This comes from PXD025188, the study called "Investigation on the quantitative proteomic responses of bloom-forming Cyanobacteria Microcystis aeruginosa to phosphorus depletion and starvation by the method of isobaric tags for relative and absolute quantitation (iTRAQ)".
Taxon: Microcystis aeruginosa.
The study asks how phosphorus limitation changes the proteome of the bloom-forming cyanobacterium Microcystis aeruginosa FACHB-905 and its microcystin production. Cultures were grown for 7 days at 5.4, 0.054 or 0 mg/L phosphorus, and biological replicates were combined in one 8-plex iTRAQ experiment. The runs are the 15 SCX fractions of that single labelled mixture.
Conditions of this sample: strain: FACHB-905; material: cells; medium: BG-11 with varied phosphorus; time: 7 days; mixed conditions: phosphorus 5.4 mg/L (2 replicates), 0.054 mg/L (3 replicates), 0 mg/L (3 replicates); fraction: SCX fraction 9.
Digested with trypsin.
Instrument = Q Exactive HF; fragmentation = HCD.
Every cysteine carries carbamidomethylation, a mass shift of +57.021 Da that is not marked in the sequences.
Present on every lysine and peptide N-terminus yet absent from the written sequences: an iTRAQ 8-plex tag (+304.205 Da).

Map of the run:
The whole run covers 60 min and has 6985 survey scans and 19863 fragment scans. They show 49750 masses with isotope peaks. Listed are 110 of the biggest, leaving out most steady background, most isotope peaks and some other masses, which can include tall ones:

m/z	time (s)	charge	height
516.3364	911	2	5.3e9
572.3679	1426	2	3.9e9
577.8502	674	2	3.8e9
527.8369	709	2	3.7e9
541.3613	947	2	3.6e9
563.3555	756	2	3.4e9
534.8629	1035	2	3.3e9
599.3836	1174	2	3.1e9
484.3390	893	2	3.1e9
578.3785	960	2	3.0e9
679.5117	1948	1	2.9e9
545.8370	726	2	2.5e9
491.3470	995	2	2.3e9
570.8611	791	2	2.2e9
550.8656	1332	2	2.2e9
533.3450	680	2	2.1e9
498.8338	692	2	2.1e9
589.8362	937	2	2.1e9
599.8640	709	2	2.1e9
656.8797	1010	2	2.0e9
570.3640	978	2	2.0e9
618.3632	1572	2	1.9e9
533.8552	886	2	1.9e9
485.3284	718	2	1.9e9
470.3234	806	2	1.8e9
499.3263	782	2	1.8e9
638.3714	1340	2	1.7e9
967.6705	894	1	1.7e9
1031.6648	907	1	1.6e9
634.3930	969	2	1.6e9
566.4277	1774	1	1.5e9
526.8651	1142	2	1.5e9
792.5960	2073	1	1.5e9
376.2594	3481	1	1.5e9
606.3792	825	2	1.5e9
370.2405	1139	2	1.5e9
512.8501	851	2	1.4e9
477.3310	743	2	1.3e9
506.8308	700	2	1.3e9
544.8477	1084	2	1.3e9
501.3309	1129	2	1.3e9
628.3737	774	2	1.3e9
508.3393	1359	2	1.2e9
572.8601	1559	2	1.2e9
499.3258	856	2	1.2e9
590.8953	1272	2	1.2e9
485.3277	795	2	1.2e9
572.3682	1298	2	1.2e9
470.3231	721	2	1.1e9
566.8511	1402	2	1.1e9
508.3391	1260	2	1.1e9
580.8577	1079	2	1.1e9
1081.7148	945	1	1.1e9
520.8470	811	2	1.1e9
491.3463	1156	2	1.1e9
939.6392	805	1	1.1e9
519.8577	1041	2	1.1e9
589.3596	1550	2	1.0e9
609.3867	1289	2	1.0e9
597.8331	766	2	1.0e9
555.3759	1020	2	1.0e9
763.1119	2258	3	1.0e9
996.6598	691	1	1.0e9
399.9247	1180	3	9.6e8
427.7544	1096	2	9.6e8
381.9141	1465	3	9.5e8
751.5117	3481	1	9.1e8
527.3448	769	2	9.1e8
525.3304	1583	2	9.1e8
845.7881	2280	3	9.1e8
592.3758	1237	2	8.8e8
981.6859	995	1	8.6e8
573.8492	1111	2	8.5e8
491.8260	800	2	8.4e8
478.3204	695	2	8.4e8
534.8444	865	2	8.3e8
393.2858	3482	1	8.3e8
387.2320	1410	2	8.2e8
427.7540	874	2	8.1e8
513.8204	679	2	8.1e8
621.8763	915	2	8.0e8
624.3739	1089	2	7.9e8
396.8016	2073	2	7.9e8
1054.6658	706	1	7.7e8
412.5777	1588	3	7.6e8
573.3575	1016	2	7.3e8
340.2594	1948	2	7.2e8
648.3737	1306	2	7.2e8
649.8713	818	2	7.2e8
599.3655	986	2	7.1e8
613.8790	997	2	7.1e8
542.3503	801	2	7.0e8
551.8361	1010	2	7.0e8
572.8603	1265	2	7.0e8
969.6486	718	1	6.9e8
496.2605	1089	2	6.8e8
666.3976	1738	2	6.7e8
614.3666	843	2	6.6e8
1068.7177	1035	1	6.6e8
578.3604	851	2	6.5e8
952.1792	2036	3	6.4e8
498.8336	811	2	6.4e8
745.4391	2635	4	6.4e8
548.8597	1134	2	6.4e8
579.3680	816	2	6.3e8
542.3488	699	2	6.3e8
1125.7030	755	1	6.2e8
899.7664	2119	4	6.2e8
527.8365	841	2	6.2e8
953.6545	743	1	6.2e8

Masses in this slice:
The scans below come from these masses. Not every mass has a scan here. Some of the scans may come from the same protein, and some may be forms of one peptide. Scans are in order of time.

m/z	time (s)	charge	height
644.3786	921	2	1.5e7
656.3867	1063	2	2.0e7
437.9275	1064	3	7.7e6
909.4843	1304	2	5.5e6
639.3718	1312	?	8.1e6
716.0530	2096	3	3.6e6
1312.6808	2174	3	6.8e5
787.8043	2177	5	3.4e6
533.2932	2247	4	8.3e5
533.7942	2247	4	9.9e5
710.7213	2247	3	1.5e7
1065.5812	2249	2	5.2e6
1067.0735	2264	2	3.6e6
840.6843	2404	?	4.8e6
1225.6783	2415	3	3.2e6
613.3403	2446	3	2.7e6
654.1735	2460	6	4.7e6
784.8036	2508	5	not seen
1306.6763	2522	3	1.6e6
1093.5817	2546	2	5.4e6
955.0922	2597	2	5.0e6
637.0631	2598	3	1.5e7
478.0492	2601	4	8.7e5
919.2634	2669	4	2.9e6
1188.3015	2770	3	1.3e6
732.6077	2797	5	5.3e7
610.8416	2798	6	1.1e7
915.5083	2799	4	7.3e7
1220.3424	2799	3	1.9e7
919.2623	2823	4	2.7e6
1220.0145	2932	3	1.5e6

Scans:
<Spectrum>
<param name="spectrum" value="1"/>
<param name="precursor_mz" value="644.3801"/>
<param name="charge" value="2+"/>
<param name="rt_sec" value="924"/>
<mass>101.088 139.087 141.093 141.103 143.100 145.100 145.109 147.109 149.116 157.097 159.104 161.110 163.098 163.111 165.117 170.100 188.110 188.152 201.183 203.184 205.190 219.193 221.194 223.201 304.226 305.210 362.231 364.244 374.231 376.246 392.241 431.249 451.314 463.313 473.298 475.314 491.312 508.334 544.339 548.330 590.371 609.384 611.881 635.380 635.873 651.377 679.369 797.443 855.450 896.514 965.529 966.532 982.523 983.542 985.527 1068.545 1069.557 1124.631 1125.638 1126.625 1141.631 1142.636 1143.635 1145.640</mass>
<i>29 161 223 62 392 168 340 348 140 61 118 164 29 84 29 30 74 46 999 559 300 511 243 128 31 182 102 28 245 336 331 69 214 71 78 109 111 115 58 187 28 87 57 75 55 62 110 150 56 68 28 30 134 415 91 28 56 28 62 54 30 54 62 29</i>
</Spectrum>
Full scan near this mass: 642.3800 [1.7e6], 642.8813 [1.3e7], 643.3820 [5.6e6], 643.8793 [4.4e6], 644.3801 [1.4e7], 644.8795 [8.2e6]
Best hit: SVGMTGK (confidence 0.99)
Protein: Serine hydroxymethyltransferase (glyA, B0JPX8)
Peak labels: 305.210: whole tag, 364.244: a(1), 392.241: b(1), 451.314: y(1), 463.313: a(2), 473.298: b(2)-H2O, 491.312: b(2), 508.334: y(2), 548.330: b(3), 609.384: y(3), 651.377: a(4), 679.369: b(4), 797.443: y(5), 896.514: y(6)

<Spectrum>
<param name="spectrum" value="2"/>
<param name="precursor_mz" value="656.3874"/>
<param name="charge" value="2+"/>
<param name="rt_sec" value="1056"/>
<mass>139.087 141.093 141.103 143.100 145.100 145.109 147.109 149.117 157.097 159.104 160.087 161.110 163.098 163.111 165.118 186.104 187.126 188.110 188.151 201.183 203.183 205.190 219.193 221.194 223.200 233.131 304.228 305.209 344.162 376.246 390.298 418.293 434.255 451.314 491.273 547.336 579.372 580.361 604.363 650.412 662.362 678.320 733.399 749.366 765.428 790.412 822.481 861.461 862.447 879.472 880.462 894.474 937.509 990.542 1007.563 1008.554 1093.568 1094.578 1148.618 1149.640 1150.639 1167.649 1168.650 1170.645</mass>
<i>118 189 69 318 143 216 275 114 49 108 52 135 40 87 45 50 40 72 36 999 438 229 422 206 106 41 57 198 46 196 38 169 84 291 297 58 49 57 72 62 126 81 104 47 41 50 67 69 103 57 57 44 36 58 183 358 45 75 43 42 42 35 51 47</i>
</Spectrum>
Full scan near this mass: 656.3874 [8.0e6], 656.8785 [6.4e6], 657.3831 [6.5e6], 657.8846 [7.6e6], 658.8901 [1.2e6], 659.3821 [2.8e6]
Best hit: LEDAGAK (confidence 0.90)
Protein: Large ribosomal subunit protein bL12 (rplL, B3DFA3)
Peak labels: 305.209: whole tag, 390.298: a(1), 418.293: b(1), 451.314: y(1), 547.336: b(2), 579.372: y(3), 650.412: y(4), 662.362: b(3), 733.399: b(4), 765.428: y(5), 790.412: b(5), 861.461: b(6), 894.474: y(6)

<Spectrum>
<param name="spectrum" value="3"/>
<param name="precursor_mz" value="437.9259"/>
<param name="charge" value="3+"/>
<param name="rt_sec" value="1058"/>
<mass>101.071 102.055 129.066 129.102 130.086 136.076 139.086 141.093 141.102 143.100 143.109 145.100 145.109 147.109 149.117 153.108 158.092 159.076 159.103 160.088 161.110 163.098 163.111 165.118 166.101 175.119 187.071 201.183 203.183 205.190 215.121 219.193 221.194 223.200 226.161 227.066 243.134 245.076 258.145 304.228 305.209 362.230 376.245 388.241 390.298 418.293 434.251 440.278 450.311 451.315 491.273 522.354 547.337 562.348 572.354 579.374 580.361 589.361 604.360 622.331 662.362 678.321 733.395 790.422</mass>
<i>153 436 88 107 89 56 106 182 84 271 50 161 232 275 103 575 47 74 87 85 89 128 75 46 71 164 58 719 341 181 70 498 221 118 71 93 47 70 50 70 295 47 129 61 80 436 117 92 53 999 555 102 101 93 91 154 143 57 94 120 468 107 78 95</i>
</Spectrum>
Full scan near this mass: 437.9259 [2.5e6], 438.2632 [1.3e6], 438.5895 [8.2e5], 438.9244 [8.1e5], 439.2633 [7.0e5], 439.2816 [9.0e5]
The same neutral mass as scan 2, in a different charge state and at about the same time. Recurring here: that scan's b(1), b(2), b(3), b(4), b(5), y(1) and y(3).
Best hit: LEDAGAK (confidence 0.98)
Protein: Large ribosomal subunit protein bL12 (rplL, B3DFA3)
Peak labels: 102.055: imm(E), 226.161: y(1)++, 305.209: whole tag, 390.298: a(1), 418.293: b(1), 451.315: y(1), 522.354: y(2), 547.337: b(2), 562.348: y(3)-NH3, 579.374: y(3), 662.362: b(3), 733.395: b(4), 790.422: b(5)

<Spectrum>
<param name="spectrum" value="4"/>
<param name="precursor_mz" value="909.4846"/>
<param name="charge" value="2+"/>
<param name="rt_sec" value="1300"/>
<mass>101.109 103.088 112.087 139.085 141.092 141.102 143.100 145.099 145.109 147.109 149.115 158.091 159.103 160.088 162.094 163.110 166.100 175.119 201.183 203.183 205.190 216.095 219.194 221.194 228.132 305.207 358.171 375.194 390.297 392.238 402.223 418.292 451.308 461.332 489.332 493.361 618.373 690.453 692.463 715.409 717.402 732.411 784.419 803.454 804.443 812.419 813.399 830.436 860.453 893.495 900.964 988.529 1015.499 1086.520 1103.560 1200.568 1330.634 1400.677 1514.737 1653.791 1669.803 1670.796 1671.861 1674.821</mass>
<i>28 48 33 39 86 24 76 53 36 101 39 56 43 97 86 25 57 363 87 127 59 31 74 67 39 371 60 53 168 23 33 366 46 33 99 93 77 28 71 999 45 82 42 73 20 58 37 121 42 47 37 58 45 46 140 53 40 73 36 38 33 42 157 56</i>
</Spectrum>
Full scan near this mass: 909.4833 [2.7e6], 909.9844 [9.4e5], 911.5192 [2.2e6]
Best hit: IAENAGQN[Deamidated]GAVIAER (confidence 0.99)
Protein: Chaperonin GroEL (groEL1, B0JUI2)
Peak labels: 112.087: imm(R-NH3), 158.091: y(1)-NH3, 175.119: y(1), 228.132: internal GAV, 358.171: y(3)-NH3, 375.194: y(3), 390.297: a(1), 418.292: b(1), 461.332: a(2), 489.332: b(2), 618.373: b(3), 715.409: y(7), 732.411: b(4), 803.454: b(5), 812.419: y(8)-H2O, 813.399: y(8)-NH3, 830.436: y(8), 900.964: precursor-NH3++, 988.529: b(7), 1015.499: y(10), 1086.520: b(8)-NH3, 1103.560: b(8), 1400.677: y(14)

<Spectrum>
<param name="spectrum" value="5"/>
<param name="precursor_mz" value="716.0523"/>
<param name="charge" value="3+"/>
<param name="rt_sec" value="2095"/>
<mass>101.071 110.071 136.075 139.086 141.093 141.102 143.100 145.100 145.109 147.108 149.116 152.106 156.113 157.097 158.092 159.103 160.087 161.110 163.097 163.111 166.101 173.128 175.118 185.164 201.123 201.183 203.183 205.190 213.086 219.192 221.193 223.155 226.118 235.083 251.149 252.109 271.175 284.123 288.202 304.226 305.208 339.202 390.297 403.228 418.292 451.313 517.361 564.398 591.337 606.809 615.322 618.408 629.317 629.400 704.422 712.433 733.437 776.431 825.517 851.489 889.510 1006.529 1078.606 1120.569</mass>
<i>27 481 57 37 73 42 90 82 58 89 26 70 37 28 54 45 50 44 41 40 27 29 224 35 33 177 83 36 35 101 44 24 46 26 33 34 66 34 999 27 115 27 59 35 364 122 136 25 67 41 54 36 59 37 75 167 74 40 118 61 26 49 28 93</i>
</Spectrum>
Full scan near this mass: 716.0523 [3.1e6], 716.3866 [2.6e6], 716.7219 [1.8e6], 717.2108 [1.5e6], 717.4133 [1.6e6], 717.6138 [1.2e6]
Best hit: IVTDGTDNHLM[Oxidation]LLDLR (confidence 0.99)
Protein: Serine hydroxymethyltransferase (glyA, B0JPX8)
Peak labels: 110.071: imm(H), 158.092: y(1)-NH3, 173.128: internal VT-CO, 175.118: y(1), 201.123: internal VT, 223.155: internal HL-CO, 251.149: internal HL, 252.109: internal NH, 271.175: y(2)-NH3, 288.202: y(2), 305.208: whole tag, 390.297: a(1), 403.228: y(3), 418.292: b(1), 517.361: b(2), 618.408: b(3), 629.317: b(9)++, 629.400: y(5), 712.433: y(6)-CH4SO, 733.437: b(4), 776.431: y(6), 825.517: y(7)-CH4SO, 889.510: y(7), 1006.529: b(7), 1120.569: b(8)

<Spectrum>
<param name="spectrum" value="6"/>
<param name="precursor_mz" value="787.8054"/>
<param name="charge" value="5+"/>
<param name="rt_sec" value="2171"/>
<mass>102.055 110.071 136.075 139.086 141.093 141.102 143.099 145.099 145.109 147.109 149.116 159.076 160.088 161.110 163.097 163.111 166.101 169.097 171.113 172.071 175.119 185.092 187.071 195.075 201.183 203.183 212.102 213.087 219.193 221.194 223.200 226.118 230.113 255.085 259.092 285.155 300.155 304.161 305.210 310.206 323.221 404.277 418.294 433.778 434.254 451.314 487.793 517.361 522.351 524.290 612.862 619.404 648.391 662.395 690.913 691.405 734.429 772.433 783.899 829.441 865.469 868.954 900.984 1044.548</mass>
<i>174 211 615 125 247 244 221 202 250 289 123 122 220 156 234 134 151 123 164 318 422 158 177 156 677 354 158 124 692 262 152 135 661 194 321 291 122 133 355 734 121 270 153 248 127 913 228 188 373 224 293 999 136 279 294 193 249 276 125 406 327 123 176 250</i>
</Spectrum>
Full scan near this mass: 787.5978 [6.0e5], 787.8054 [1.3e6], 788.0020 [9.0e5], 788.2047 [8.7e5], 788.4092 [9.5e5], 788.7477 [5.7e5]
Best hit: EKPFNVGYN[Deamidated]AATGEFSDM[Oxidation]FEAGIVDPAK picked at isotope +1 (confidence 0.90)
Protein: Chaperonin GroEL (groEL1, B0JUI2)
Peak labels: 102.055: imm(E), 136.075: imm(Y), 212.102: internal ATG-H2O, 230.113: internal ATG, 305.210: whole tag, 310.206: y(3)++, 433.778: b(2)++, 434.254: b(1), 451.314: y(1), 522.351: y(2), 612.862: b(5)++, 619.404: y(3), 662.395: b(6)++, 690.913: b(7)++, 734.429: y(4), 772.433: b(8)++, 865.469: b(10)++, 900.984: b(11)++, 1044.548: b(14)++

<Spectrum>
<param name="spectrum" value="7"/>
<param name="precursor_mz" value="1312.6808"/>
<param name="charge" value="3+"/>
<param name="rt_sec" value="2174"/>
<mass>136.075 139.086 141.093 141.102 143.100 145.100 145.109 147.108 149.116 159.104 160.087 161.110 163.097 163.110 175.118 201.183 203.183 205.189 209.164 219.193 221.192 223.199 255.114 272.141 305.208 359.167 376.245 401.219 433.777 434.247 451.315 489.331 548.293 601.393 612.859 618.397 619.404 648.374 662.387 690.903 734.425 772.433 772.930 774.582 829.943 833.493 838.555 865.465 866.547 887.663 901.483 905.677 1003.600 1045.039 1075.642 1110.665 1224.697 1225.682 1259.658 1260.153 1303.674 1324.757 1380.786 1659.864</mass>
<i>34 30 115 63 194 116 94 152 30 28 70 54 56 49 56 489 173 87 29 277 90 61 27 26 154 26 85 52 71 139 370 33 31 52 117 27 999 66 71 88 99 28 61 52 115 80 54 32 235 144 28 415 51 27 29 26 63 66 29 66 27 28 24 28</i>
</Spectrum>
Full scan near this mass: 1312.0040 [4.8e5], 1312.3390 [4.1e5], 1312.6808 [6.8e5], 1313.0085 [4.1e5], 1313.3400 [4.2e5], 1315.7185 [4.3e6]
Best hit: EKPFNVGYN[Deamidated]AATGEFSDM[Oxidation]FEAGIVDPAK picked at isotope +2 (confidence 0.80); or EKPFNVGYNAATGEFSDM[Oxidation]FEAGIVDPAK picked at isotope +3 (confidence 0.10)
The extra dalton could be deamidation or an isotope peak.
Protein: Chaperonin GroEL (groEL1, B0JUI2)
Peak labels, taking the likeliest candidate: 136.075: imm(Y), 305.208: whole tag, 359.167: internal PFN, 433.777: b(2)++, 434.247: b(1), 451.315: y(1), 601.393: y(3)-H2O, 612.859: b(5)++, 619.404: y(3), 662.387: b(6)++, 690.903: b(7)++, 734.425: y(4), 772.433: b(8)++, 772.930: b(8)++ iso1, 829.943: b(9)++, 833.493: y(5), 838.555: a(2), 865.465: b(10)++, 866.547: b(2), 1003.600: y(7), 1110.665: b(4), 1224.697: b(5), 1380.786: b(7)

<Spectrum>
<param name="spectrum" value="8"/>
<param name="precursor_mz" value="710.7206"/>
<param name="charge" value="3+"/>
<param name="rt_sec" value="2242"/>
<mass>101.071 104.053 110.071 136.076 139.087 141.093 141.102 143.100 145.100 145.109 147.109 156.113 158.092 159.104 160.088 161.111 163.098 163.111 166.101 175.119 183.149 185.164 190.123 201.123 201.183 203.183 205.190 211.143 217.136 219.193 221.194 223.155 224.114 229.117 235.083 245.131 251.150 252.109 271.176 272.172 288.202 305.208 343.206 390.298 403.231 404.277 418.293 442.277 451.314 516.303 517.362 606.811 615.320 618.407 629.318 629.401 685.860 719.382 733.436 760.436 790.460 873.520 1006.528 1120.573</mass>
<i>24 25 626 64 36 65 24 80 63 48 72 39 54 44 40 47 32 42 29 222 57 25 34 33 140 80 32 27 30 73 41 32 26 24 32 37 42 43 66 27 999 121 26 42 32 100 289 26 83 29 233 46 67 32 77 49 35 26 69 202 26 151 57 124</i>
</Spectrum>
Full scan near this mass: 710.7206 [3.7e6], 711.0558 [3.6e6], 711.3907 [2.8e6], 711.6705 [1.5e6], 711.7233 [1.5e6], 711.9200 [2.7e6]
Compared with scan 5, the neutral mass is about 16.00 Da lighter. Recurring here: scan 5's b(4), b(7), b(8), b(9)++, y(1), y(2), y(3) and y(5). Moved by the same mass: that scan's y(6) to 760.436, y(7) to 873.520.
Best hit: IVTDGTDNHLMLLDLR (confidence 0.99)
Protein: Serine hydroxymethyltransferase (glyA, B0JPX8)
Peak labels: 104.053: imm(M), 110.071: imm(H), 158.092: y(1)-NH3, 175.119: y(1), 201.123: internal VT, 217.136: internal LM-CO, 223.155: internal HL-CO, 224.114: internal NH-CO, 229.117: internal LD, 245.131: internal LM, 251.150: internal HL, 252.109: internal NH, 271.176: y(2)-NH3, 288.202: y(2), 390.298: a(1), 403.231: y(3), 418.293: b(1), 517.362: b(2), 618.407: b(3), 629.318: b(9)++, 629.401: y(5), 685.860: b(10)++, 733.436: b(4), 760.436: y(6), 790.460: b(5), 873.520: y(7), 1006.528: b(7), 1120.573: b(8)

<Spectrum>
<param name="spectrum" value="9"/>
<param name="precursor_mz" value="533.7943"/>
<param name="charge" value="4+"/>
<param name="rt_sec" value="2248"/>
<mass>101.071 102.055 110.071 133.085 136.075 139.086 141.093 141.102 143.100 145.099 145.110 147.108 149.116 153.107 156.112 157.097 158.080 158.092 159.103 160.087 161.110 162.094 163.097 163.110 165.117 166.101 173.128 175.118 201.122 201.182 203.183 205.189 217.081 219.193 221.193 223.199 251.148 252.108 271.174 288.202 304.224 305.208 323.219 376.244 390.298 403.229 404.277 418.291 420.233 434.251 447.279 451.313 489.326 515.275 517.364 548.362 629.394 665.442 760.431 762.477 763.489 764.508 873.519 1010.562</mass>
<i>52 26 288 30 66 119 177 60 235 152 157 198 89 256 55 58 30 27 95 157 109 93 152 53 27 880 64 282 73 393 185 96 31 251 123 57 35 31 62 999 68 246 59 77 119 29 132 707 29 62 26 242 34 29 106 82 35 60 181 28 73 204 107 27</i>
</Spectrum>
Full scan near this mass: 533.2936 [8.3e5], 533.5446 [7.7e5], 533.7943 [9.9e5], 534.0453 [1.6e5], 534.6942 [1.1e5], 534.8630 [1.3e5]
Best hit: IVTDGTDNHLMLLDLR picked at isotope +2 (confidence 0.95)
Protein: Serine hydroxymethyltransferase (glyA, B0JPX8)
Peak labels: 110.071: imm(H), 158.092: y(1)-NH3, 175.118: y(1), 271.174: y(2)-NH3, 288.202: y(2), 390.298: a(1), 403.229: y(3), 418.291: b(1), 517.364: b(2), 629.394: y(5), 760.431: y(6), 873.519: y(7)

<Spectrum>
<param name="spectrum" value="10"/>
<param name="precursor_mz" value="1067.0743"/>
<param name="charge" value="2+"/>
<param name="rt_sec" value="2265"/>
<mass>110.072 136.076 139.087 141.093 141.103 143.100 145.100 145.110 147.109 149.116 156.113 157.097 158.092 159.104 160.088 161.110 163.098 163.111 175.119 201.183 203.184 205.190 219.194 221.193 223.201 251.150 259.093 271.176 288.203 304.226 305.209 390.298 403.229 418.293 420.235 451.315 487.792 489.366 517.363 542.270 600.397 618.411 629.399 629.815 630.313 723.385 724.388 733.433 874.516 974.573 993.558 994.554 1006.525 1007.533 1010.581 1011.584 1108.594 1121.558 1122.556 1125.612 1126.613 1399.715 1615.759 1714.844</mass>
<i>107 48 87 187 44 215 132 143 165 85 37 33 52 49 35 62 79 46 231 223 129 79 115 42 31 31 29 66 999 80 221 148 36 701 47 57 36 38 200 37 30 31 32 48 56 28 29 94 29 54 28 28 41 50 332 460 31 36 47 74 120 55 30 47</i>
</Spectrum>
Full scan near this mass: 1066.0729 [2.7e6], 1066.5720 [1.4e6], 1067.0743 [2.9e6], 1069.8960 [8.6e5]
Best hit: IVTDGTDN[Deamidated]HLMLLDLR picked at isotope +2 (confidence 0.90)
Protein: Serine hydroxymethyltransferase (glyA, B0JPX8)
Peak labels: 110.072: imm(H), 158.092: y(1)-NH3, 175.119: y(1), 251.150: internal HL, 271.176: y(2)-NH3, 288.203: y(2), 390.298: a(1), 403.229: y(3), 418.293: b(1), 489.366: a(2), 517.363: b(2), 600.397: b(3)-H2O, 618.411: b(3), 629.399: y(5), 629.815: b(9)++, 630.313: b(9)++ iso1, 733.433: b(4), 993.558: y(8)-NH3, 994.554: y(8)-NH3 iso1, 1006.525: b(7), 1007.533: b(7) iso1, 1010.581: y(8), 1011.584: y(8) iso1, 1108.594: y(9)-NH3, 1121.558: b(8), 1122.556: b(8) iso1, 1125.612: y(9), 1126.613: y(9) iso1

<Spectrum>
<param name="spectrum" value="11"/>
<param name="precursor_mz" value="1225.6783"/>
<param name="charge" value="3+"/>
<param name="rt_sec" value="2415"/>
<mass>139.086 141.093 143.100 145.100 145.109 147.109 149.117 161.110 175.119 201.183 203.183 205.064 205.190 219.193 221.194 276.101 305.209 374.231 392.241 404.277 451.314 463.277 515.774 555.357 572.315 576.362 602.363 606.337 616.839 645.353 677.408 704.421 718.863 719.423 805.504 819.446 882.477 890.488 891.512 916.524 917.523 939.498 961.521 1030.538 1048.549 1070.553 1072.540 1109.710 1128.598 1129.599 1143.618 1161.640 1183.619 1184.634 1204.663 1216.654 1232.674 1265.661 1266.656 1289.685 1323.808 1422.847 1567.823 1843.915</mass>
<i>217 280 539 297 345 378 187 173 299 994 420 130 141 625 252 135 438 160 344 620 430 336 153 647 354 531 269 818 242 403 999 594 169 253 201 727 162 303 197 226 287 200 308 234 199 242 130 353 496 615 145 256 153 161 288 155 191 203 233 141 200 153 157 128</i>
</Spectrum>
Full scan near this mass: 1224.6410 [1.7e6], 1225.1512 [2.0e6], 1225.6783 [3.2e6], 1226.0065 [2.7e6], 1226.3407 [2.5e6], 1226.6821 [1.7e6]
Best hit: SALQN[Deamidated]AASIAGM[Oxidation]VLTTECIVVDKPEK (confidence 0.99)
Protein: Chaperonin GroEL (groEL1, B0JUI2)
Peak labels: 276.101: internal AGM[Oxidation], 305.209: whole tag, 392.241: b(1), 451.314: y(1), 463.277: b(2), 555.357: y(4)++, 576.362: b(3), 677.408: y(3), 704.421: b(4), 819.446: b(5), 890.488: b(6), 961.521: b(7), 1030.538: b(8)-H2O, 1048.549: b(8), 1109.710: y(4), 1143.618: b(9)-H2O, 1161.640: b(9), 1184.634: y(15)-H2O++, 1232.674: b(10), 1289.685: b(11), 1323.808: y(6), 1422.847: y(7)

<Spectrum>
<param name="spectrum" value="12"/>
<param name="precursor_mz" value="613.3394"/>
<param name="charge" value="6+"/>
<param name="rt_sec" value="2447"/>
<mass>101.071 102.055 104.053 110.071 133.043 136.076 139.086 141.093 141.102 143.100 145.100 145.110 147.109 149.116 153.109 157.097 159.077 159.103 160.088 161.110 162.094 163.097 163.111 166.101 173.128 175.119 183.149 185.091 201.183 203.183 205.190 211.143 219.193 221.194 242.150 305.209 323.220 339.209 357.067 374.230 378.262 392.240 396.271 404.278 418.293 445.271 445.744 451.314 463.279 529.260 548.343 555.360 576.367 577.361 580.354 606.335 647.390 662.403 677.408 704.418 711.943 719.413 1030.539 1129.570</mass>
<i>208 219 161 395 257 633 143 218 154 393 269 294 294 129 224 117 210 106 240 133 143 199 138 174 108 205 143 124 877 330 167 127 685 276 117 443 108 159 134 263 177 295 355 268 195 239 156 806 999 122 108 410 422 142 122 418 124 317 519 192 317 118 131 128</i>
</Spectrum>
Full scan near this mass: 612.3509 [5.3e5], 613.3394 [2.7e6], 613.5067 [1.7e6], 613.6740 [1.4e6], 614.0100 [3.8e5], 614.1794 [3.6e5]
The same neutral mass as scan 11, in a different charge state. Recurring here: scan 11's b(1), b(2), b(3), b(4), y(1), y(3) and y(4)++.
Best hit: SALQN[Deamidated]AASIAGM[Oxidation]VLTTECIVVDKPEK (confidence 0.85)
Protein: Chaperonin GroEL (groEL1, B0JUI2)
Peak labels: 101.071: imm(Q), 102.055: imm(E), 104.053: imm(M), 133.043: imm(C(cam)), 242.150: internal IAG, 305.209: whole tag, 339.209: y(3)++, 392.240: b(1), 445.271: b(2)-H2O, 451.314: y(1), 463.279: b(2), 555.360: y(4)++, 576.367: b(3), 580.354: y(2), 662.403: y(6)++, 677.408: y(3), 704.418: b(4), 711.943: y(7)++, 1030.539: b(8)-H2O

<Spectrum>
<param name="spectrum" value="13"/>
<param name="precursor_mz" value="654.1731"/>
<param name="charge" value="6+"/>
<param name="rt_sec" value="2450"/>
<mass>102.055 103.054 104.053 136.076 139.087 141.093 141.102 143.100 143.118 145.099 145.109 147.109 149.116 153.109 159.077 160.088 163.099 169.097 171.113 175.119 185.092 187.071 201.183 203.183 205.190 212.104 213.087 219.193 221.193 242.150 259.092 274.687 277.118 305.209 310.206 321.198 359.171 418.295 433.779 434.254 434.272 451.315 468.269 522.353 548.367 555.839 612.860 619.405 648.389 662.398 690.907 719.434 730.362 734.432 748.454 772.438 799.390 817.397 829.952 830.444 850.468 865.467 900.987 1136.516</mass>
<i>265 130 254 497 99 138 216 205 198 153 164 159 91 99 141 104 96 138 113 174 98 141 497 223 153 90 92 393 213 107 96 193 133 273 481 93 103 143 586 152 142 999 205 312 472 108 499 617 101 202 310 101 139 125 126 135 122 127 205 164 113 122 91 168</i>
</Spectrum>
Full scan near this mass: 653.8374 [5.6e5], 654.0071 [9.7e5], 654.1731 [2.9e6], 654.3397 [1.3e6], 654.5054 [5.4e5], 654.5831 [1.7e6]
Best hit: EKPFNVGYN[Deamidated]AATGEFSDMFEAGIVDPAK picked at isotope +2 (confidence 0.90)
Protein: Chaperonin GroEL (groEL1, B0JUI2)
Peak labels: 102.055: imm(E), 104.053: imm(M), 136.076: imm(Y), 141.102: internal PA-CO, 143.118: internal GI-CO, 159.077: internal TG, 169.097: internal PA, 171.113: internal GI, 185.092: internal DP-CO, 187.071: internal N[Deamidated]A, 213.087: internal DP, 242.150: internal AGI, 277.118: internal EF, 305.209: whole tag, 310.206: y(3)++, 359.171: internal PFN, 433.779: b(2)++, 434.254: b(1), 451.315: y(1), 522.353: y(2), 555.839: b(4)++, 612.860: b(5)++, 619.405: y(3), 662.398: b(6)++, 690.907: b(7)++, 734.432: y(4), 772.438: b(8)++, 829.952: b(9)++, 865.467: b(10)++, 900.987: b(11)++

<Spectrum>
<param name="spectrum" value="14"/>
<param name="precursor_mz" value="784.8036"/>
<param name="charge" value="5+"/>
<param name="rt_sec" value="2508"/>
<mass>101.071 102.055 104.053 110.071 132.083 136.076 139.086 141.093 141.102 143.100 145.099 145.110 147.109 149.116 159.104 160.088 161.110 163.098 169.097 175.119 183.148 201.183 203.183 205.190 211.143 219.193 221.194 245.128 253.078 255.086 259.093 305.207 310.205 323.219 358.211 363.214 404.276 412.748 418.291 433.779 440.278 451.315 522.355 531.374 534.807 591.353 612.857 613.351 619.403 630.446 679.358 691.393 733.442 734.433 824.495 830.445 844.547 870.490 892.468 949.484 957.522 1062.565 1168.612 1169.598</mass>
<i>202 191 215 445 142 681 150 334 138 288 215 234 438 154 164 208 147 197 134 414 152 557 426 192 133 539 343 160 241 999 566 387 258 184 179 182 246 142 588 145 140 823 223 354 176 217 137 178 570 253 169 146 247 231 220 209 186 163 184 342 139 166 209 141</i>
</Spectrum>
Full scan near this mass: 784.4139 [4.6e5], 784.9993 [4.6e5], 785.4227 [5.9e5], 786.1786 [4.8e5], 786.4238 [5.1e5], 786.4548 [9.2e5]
Best hit: EKPFN[Deamidated]VGYNAATGEFSDMFEAGIVDPAK picked at isotope +2 (confidence 0.80); or EKPFNVGYN[Deamidated]AATGEFSDMFEAGIVDPAK picked at isotope +2 (confidence 0.05)
Protein: Chaperonin GroEL (groEL1, B0JUI2)
Peak labels, taking the likeliest candidate: 102.055: imm(E), 104.053: imm(M), 136.076: imm(Y), 310.205: y(3)++, 433.779: b(2)++, 451.315: y(1), 522.355: y(2), 613.351: b(5)++, 619.403: y(3), 691.393: b(7)++, 734.433: y(4), 892.468: b(11)-NH3++

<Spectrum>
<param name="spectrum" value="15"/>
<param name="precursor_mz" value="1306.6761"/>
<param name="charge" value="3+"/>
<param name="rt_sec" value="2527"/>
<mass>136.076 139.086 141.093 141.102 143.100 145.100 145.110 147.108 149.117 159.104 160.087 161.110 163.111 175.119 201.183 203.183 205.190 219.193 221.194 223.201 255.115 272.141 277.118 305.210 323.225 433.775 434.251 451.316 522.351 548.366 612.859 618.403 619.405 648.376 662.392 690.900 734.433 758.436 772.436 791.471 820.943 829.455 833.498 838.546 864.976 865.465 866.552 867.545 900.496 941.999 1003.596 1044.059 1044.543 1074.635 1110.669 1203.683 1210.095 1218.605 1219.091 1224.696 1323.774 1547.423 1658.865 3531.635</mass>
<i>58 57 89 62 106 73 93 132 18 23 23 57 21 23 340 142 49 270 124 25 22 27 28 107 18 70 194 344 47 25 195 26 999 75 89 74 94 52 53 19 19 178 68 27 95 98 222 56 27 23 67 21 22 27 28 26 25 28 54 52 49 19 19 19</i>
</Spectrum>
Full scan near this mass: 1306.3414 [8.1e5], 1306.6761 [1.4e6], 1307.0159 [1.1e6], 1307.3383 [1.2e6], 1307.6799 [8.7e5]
Best hit: EKPFNVGYNAATGEFSDMFEAGIVDPAK picked at isotope +1 (confidence 0.98)
Protein: Chaperonin GroEL (groEL1, B0JUI2)
Peak labels: 136.076: imm(Y), 277.118: internal EF, 305.210: whole tag, 433.775: b(2)++, 434.251: b(1), 451.316: y(1), 522.351: y(2), 612.859: b(5)++, 619.405: y(3), 662.392: b(6)++, 690.900: b(7)++, 734.433: y(4), 772.436: b(8)++, 791.471: internal KPFN, 820.943: b(9)-NH3++, 829.455: b(9)++, 833.498: y(5), 838.546: a(2), 864.976: b(10)++, 866.552: b(2), 900.496: b(11)++, 941.999: b(12)-H2O++, 1003.596: y(7), 1044.059: b(14)++, 1074.635: y(8), 1110.669: b(4), 1203.683: y(9), 1210.095: b(17)-NH3++, 1218.605: b(17)++, 1224.696: b(5), 1323.774: b(6)

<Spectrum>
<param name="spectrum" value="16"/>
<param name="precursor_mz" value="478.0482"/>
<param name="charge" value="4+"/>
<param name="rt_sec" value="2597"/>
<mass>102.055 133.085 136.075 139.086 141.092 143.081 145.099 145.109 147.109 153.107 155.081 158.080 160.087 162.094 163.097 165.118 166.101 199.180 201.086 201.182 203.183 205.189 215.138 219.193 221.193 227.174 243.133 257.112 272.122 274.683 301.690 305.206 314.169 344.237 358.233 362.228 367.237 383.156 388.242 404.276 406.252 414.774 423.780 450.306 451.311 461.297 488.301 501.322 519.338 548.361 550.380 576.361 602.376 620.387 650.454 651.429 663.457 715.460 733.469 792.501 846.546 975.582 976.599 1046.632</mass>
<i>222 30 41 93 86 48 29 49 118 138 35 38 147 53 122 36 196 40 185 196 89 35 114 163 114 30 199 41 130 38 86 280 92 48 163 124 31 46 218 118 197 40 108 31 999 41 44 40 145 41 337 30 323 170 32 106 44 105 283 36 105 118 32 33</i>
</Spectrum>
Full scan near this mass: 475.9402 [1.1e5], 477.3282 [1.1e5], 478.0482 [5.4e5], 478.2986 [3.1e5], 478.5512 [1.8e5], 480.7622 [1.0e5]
Best hit: TLTLLEAAELVK (confidence 0.99)
Protein: Large ribosomal subunit protein bL12 (rplL, B3DFA3)
Peak labels: 102.055: imm(E), 272.122: internal EAA, 314.169: internal LEA, 388.242: y(4)-NH3++, 406.252: b(1), 451.311: y(1), 501.322: b(2)-H2O, 519.338: b(2), 550.380: y(2), 602.376: b(3)-H2O, 620.387: b(3), 663.457: y(3), 715.460: b(4)-H2O, 733.469: b(4), 792.501: y(4), 846.546: b(5), 975.582: b(6), 1046.632: b(7)

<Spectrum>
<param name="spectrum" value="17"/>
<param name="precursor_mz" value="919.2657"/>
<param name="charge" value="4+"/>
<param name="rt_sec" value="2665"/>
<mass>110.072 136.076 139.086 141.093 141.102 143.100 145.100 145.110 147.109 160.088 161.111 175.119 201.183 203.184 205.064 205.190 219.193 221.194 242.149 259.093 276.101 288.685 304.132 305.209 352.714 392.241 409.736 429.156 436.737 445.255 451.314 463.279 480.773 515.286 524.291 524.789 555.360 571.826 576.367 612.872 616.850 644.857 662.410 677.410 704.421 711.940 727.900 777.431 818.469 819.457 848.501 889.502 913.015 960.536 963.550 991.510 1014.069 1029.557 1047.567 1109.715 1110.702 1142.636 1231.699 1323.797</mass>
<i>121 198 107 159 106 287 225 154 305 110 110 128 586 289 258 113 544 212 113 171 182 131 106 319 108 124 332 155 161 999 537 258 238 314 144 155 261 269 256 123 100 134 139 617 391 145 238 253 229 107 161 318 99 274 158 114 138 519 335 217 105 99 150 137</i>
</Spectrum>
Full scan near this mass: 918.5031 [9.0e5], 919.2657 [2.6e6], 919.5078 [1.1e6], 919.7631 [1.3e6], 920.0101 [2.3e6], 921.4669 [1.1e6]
Relative to scan 12, this peptide measures about 0.96 Da lighter. The peaks in common include scan 12's b(2), b(3), b(4), y(1), y(3), y(4)++, y(6)++ and y(7)++.
Best hit: SALQNAASIAGM[Oxidation]VLTTECIVVDKPEK (confidence 0.99)
Protein: Chaperonin GroEL (groEL1, B0JUI2)
Peak labels: 242.149: internal IAG, 276.101: internal AGM[Oxidation], 304.132: internal GM[Oxidation]V, 305.209: whole tag, 392.241: b(1), 451.314: y(1), 463.279: b(2), 555.360: y(4)++, 576.367: b(3), 612.872: y(5)++, 662.410: y(6)++, 677.410: y(3), 704.421: b(4), 711.940: y(7)++, 818.469: b(5), 848.501: y(9)++, 889.502: b(6), 913.015: y(10)++, 960.536: b(7), 963.550: y(11)++, 1014.069: y(12)++, 1029.557: b(8)-H2O, 1047.567: b(8), 1109.715: y(4), 1142.636: b(9)-H2O, 1231.699: b(10), 1323.797: y(6)

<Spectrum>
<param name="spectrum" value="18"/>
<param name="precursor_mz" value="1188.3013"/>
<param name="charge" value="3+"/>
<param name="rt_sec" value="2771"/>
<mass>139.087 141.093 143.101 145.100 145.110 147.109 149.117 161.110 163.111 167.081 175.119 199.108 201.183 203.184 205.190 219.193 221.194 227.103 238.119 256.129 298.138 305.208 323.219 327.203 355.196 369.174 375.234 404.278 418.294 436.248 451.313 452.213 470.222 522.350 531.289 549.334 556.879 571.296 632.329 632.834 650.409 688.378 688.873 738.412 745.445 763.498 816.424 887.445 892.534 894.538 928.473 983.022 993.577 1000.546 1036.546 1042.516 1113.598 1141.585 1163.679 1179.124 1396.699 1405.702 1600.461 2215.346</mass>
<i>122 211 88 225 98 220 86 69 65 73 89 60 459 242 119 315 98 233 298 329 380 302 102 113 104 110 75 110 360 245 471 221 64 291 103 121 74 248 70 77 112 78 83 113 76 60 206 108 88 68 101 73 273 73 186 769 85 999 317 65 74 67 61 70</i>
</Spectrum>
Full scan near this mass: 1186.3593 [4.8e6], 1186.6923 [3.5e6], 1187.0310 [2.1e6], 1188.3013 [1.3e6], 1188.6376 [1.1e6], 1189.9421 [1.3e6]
Best hit: LMSYENVPSAVFSTPEAATVGLTELQAK picked at isotope +1 (confidence 0.90)
Protein: Glutathione reductase (MAE_46260, B0JUK0)
Peak labels: 238.119: internal PSA-H2O, 256.129: internal PSA, 298.138: internal PEA, 355.196: internal VPSA, 369.174: internal PEAA, 418.294: b(1), 451.313: y(1), 470.222: internal PEAAT, 522.350: y(2), 549.334: b(2), 650.409: y(3), 763.498: y(4), 892.534: y(5), 928.473: b(5), 993.577: y(6), 1042.516: b(6), 1141.585: b(7), 1163.679: y(8), 1396.699: b(10)

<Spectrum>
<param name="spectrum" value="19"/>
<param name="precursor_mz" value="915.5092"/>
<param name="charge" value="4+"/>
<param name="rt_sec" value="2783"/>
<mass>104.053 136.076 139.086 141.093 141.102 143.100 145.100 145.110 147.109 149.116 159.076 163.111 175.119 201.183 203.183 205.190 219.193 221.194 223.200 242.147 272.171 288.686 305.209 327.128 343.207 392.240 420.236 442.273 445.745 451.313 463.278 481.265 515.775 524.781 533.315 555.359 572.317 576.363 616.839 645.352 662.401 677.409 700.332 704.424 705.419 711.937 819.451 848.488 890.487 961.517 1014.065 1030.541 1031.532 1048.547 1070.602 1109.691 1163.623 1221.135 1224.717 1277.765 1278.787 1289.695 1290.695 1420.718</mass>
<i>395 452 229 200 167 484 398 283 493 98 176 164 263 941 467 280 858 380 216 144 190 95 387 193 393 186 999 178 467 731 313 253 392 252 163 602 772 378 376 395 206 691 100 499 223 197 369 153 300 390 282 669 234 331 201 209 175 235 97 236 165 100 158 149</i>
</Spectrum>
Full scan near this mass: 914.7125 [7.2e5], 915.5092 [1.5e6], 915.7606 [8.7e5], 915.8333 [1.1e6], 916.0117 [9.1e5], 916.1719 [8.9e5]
Against scan 12, this peptide measures about 15.99 Da lighter. Recurring here: scan 12's b(2), b(3), b(4), y(1), y(3), y(4)++, y(6)++ and y(7)++.
Best hit: SALQN[Deamidated]AASIAGMVLTTECIVVDKPEK (confidence 0.95)
Protein: Chaperonin GroEL (groEL1, B0JUI2)
Peak labels: 104.053: imm(M), 242.147: internal IAG, 305.209: whole tag, 392.240: b(1), 451.313: y(1), 463.278: b(2), 555.359: y(4)++, 576.363: b(3), 662.401: y(6)++, 677.409: y(3), 704.424: b(4), 711.937: y(7)++, 819.451: b(5), 848.488: y(9)++, 890.487: b(6), 961.517: b(7), 1014.065: y(12)++, 1030.541: b(8)-H2O, 1031.532: b(8)-NH3, 1048.547: b(8), 1070.602: y(13)++, 1109.691: y(4), 1224.717: y(5), 1289.695: b(11), 1420.718: b(12)

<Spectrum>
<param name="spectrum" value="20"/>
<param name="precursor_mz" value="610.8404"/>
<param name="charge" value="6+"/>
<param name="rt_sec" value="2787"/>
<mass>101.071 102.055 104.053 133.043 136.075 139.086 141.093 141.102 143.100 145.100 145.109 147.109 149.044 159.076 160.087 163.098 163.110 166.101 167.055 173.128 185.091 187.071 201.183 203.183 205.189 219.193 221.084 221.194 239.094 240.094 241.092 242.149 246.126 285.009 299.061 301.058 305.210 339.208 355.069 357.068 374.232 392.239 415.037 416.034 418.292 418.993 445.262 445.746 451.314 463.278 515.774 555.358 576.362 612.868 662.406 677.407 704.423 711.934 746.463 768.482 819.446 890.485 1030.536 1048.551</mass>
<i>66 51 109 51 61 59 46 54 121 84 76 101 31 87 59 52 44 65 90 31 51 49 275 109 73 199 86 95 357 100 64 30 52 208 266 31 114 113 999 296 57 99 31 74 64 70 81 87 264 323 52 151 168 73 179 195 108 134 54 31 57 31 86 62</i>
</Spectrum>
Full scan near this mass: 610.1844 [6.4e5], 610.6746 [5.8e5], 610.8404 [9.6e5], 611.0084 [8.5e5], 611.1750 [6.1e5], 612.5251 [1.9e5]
Best hit: SALQN[Deamidated]AASIAGMVLTTECIVVDKPEK picked at isotope +1 (confidence 0.90)
Protein: Chaperonin GroEL (groEL1, B0JUI2)
Peak labels: 101.071: imm(Q), 102.055: imm(E), 104.053: imm(M), 133.043: imm(C(cam)), 242.149: internal IAG, 305.210: whole tag, 339.208: y(3)++, 392.239: b(1), 445.262: b(2)-H2O, 451.314: y(1), 463.278: b(2), 555.358: y(4)++, 576.362: b(3), 612.868: y(5)++, 662.406: y(6)++, 677.407: y(3), 704.423: b(4), 711.934: y(7)++, 746.463: internal VVDK, 768.482: y(8)++, 819.446: b(5), 890.485: b(6), 1030.536: b(8)-H2O, 1048.551: b(8)

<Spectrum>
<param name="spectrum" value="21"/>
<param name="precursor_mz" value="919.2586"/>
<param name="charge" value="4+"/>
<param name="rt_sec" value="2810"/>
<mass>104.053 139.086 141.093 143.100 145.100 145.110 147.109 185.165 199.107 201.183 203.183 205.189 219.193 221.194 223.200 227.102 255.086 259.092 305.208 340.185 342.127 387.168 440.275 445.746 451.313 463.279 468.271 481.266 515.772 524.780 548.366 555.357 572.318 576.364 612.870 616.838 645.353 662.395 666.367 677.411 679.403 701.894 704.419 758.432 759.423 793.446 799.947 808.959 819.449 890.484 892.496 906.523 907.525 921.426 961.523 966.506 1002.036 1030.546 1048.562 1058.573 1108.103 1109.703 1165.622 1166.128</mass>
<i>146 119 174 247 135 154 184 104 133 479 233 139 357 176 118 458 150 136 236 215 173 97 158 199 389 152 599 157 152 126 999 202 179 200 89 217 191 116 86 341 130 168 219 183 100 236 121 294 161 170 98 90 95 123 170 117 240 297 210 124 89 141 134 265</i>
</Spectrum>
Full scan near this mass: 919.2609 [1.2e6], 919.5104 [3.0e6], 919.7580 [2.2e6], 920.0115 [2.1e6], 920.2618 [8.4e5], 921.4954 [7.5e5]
Same precursor as scan 17, but 2 min later. Shared peaks include that scan's b(3), b(4), y(1), y(3), y(4), y(4)++, y(5)++ and y(6)++.
Best hit: SALQNAASIAGM[Oxidation]VLTTECIVVDKPEK (confidence 0.90)
Protein: Chaperonin GroEL (groEL1, B0JUI2)
Peak labels: 104.053: imm(M), 305.208: whole tag, 451.313: y(1), 463.279: b(2), 548.366: a(3), 555.357: y(4)++, 576.364: b(3), 612.870: y(5)++, 662.395: y(6)++, 677.411: y(3), 704.419: b(4), 1030.546: b(8)-NH3, 1109.703: y(4)

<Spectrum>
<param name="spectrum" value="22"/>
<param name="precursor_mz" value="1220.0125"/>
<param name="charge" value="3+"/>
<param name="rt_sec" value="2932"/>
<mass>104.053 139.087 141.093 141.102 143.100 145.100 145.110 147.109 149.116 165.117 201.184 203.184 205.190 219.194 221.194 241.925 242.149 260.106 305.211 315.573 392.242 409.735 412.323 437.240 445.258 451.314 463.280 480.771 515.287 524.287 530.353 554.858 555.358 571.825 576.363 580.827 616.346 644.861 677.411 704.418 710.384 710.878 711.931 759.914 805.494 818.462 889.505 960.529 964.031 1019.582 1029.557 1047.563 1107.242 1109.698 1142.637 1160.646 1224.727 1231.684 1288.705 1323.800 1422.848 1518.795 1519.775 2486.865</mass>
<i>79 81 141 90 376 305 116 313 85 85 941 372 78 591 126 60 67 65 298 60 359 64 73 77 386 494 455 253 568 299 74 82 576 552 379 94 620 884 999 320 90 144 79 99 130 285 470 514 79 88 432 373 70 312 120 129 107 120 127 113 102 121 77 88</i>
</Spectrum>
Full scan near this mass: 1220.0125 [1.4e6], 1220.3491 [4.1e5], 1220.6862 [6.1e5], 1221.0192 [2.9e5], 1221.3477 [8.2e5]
Against scan 19, the neutral mass is about 0.99 Da lighter. Recurring here: that scan's b(3), b(4), y(1), y(3), y(4), y(4)++, y(5) and y(7)++. Moved by the same mass: that scan's b(5) to 818.462, b(6) to 889.505, b(7) to 960.529, b(8) to 1047.563, b(11) to 1288.705.
Best hit: SALQNAASIAGMVLTTECIVVDKPEK (confidence 0.99)
Protein: Chaperonin GroEL (groEL1, B0JUI2)
Peak labels: 104.053: imm(M), 242.149: internal LQ, 260.106: internal AGM, 305.211: whole tag, 392.242: b(1), 451.314: y(1), 463.280: b(2), 530.353: internal KP, 555.358: y(4)++, 576.363: b(3), 677.411: y(3), 704.418: b(4), 711.931: y(7)++, 818.462: b(5), 889.505: b(6), 960.529: b(7), 1029.557: b(8)-H2O, 1047.563: b(8), 1109.698: y(4), 1142.637: b(9)-H2O, 1160.646: b(9), 1224.727: y(5), 1231.684: b(10), 1288.705: b(11), 1323.800: y(6), 1422.848: y(7), 1518.795: b(13)

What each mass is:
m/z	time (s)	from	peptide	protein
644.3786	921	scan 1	SVGMTGK	glyA
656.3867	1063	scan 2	LEDAGAK	rplL
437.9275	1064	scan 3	LEDAGAK	rplL
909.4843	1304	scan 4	IAENAGQN[Deamidated]GAVIAER	groEL1
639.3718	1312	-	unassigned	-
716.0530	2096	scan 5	IVTDGTDNHLM[Oxidation]LLDLR	glyA
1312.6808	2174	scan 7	EKPFNVGYN[Deamidated]AATGEFSDM[Oxidation]FEAGIVDPAK picked at isotope +2 (uncertain)	groEL1
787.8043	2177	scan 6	EKPFNVGYN[Deamidated]AATGEFSDM[Oxidation]FEAGIVDPAK picked at isotope +1	groEL1
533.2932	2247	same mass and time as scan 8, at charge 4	IVTDGTDNHLMLLDLR	glyA
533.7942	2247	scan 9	IVTDGTDNHLMLLDLR picked at isotope +2	glyA
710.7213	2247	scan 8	IVTDGTDNHLMLLDLR	glyA
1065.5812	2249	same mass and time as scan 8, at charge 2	IVTDGTDNHLMLLDLR	glyA
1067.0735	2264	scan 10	IVTDGTDN[Deamidated]HLMLLDLR picked at isotope +2	glyA
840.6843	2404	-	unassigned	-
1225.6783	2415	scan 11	SALQN[Deamidated]AASIAGM[Oxidation]VLTTECIVVDKPEK	groEL1
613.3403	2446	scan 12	SALQN[Deamidated]AASIAGM[Oxidation]VLTTECIVVDKPEK	groEL1
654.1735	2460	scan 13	EKPFNVGYN[Deamidated]AATGEFSDMFEAGIVDPAK picked at isotope +2	groEL1
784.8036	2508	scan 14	EKPFN[Deamidated]VGYNAATGEFSDMFEAGIVDPAK picked at isotope +2 (uncertain)	groEL1
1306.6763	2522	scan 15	EKPFNVGYNAATGEFSDMFEAGIVDPAK picked at isotope +1	groEL1
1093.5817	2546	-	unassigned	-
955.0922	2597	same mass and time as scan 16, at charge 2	TLTLLEAAELVK	rplL
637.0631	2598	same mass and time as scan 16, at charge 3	TLTLLEAAELVK	rplL
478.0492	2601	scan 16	TLTLLEAAELVK	rplL
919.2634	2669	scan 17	SALQNAASIAGM[Oxidation]VLTTECIVVDKPEK	groEL1
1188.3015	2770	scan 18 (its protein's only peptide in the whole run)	LMSYENVPSAVFSTPEAATVGLTELQAK picked at isotope +1	Glutathione reductase (B0JUK0) (rests on one peptide)
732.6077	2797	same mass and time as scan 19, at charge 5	SALQN[Deamidated]AASIAGMVLTTECIVVDKPEK	groEL1
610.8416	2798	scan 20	SALQN[Deamidated]AASIAGMVLTTECIVVDKPEK picked at isotope +1	groEL1
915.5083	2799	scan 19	SALQN[Deamidated]AASIAGMVLTTECIVVDKPEK	groEL1
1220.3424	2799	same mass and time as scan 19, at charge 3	SALQN[Deamidated]AASIAGMVLTTECIVVDKPEK	groEL1
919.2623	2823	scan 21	SALQNAASIAGM[Oxidation]VLTTECIVVDKPEK	groEL1
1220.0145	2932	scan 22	SALQNAASIAGMVLTTECIVVDKPEK	groEL1

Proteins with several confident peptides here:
- Scans 1, 5, 8, 9 and 10: 2 peptides of Serine hydroxymethyltransferase (glyA, B0JPX8). These scans cover residues 309-331 of its 427 residues.
- Scans 2, 3 and 16: 2 peptides of Large ribosomal subunit protein bL12 (rplL, B3DFA3). These scans cover residues 13-24 and 120-126 of its 130 residues.
- Scans 4, 6, 7, 11, 12, 13, 14, 15, 17, 19, 20, 21 and 22: 3 peptides of Chaperonin GroEL (groEL1, B0JUI2). These scans cover residues 454-468, 471-498 and 502-527 of its 541 residues.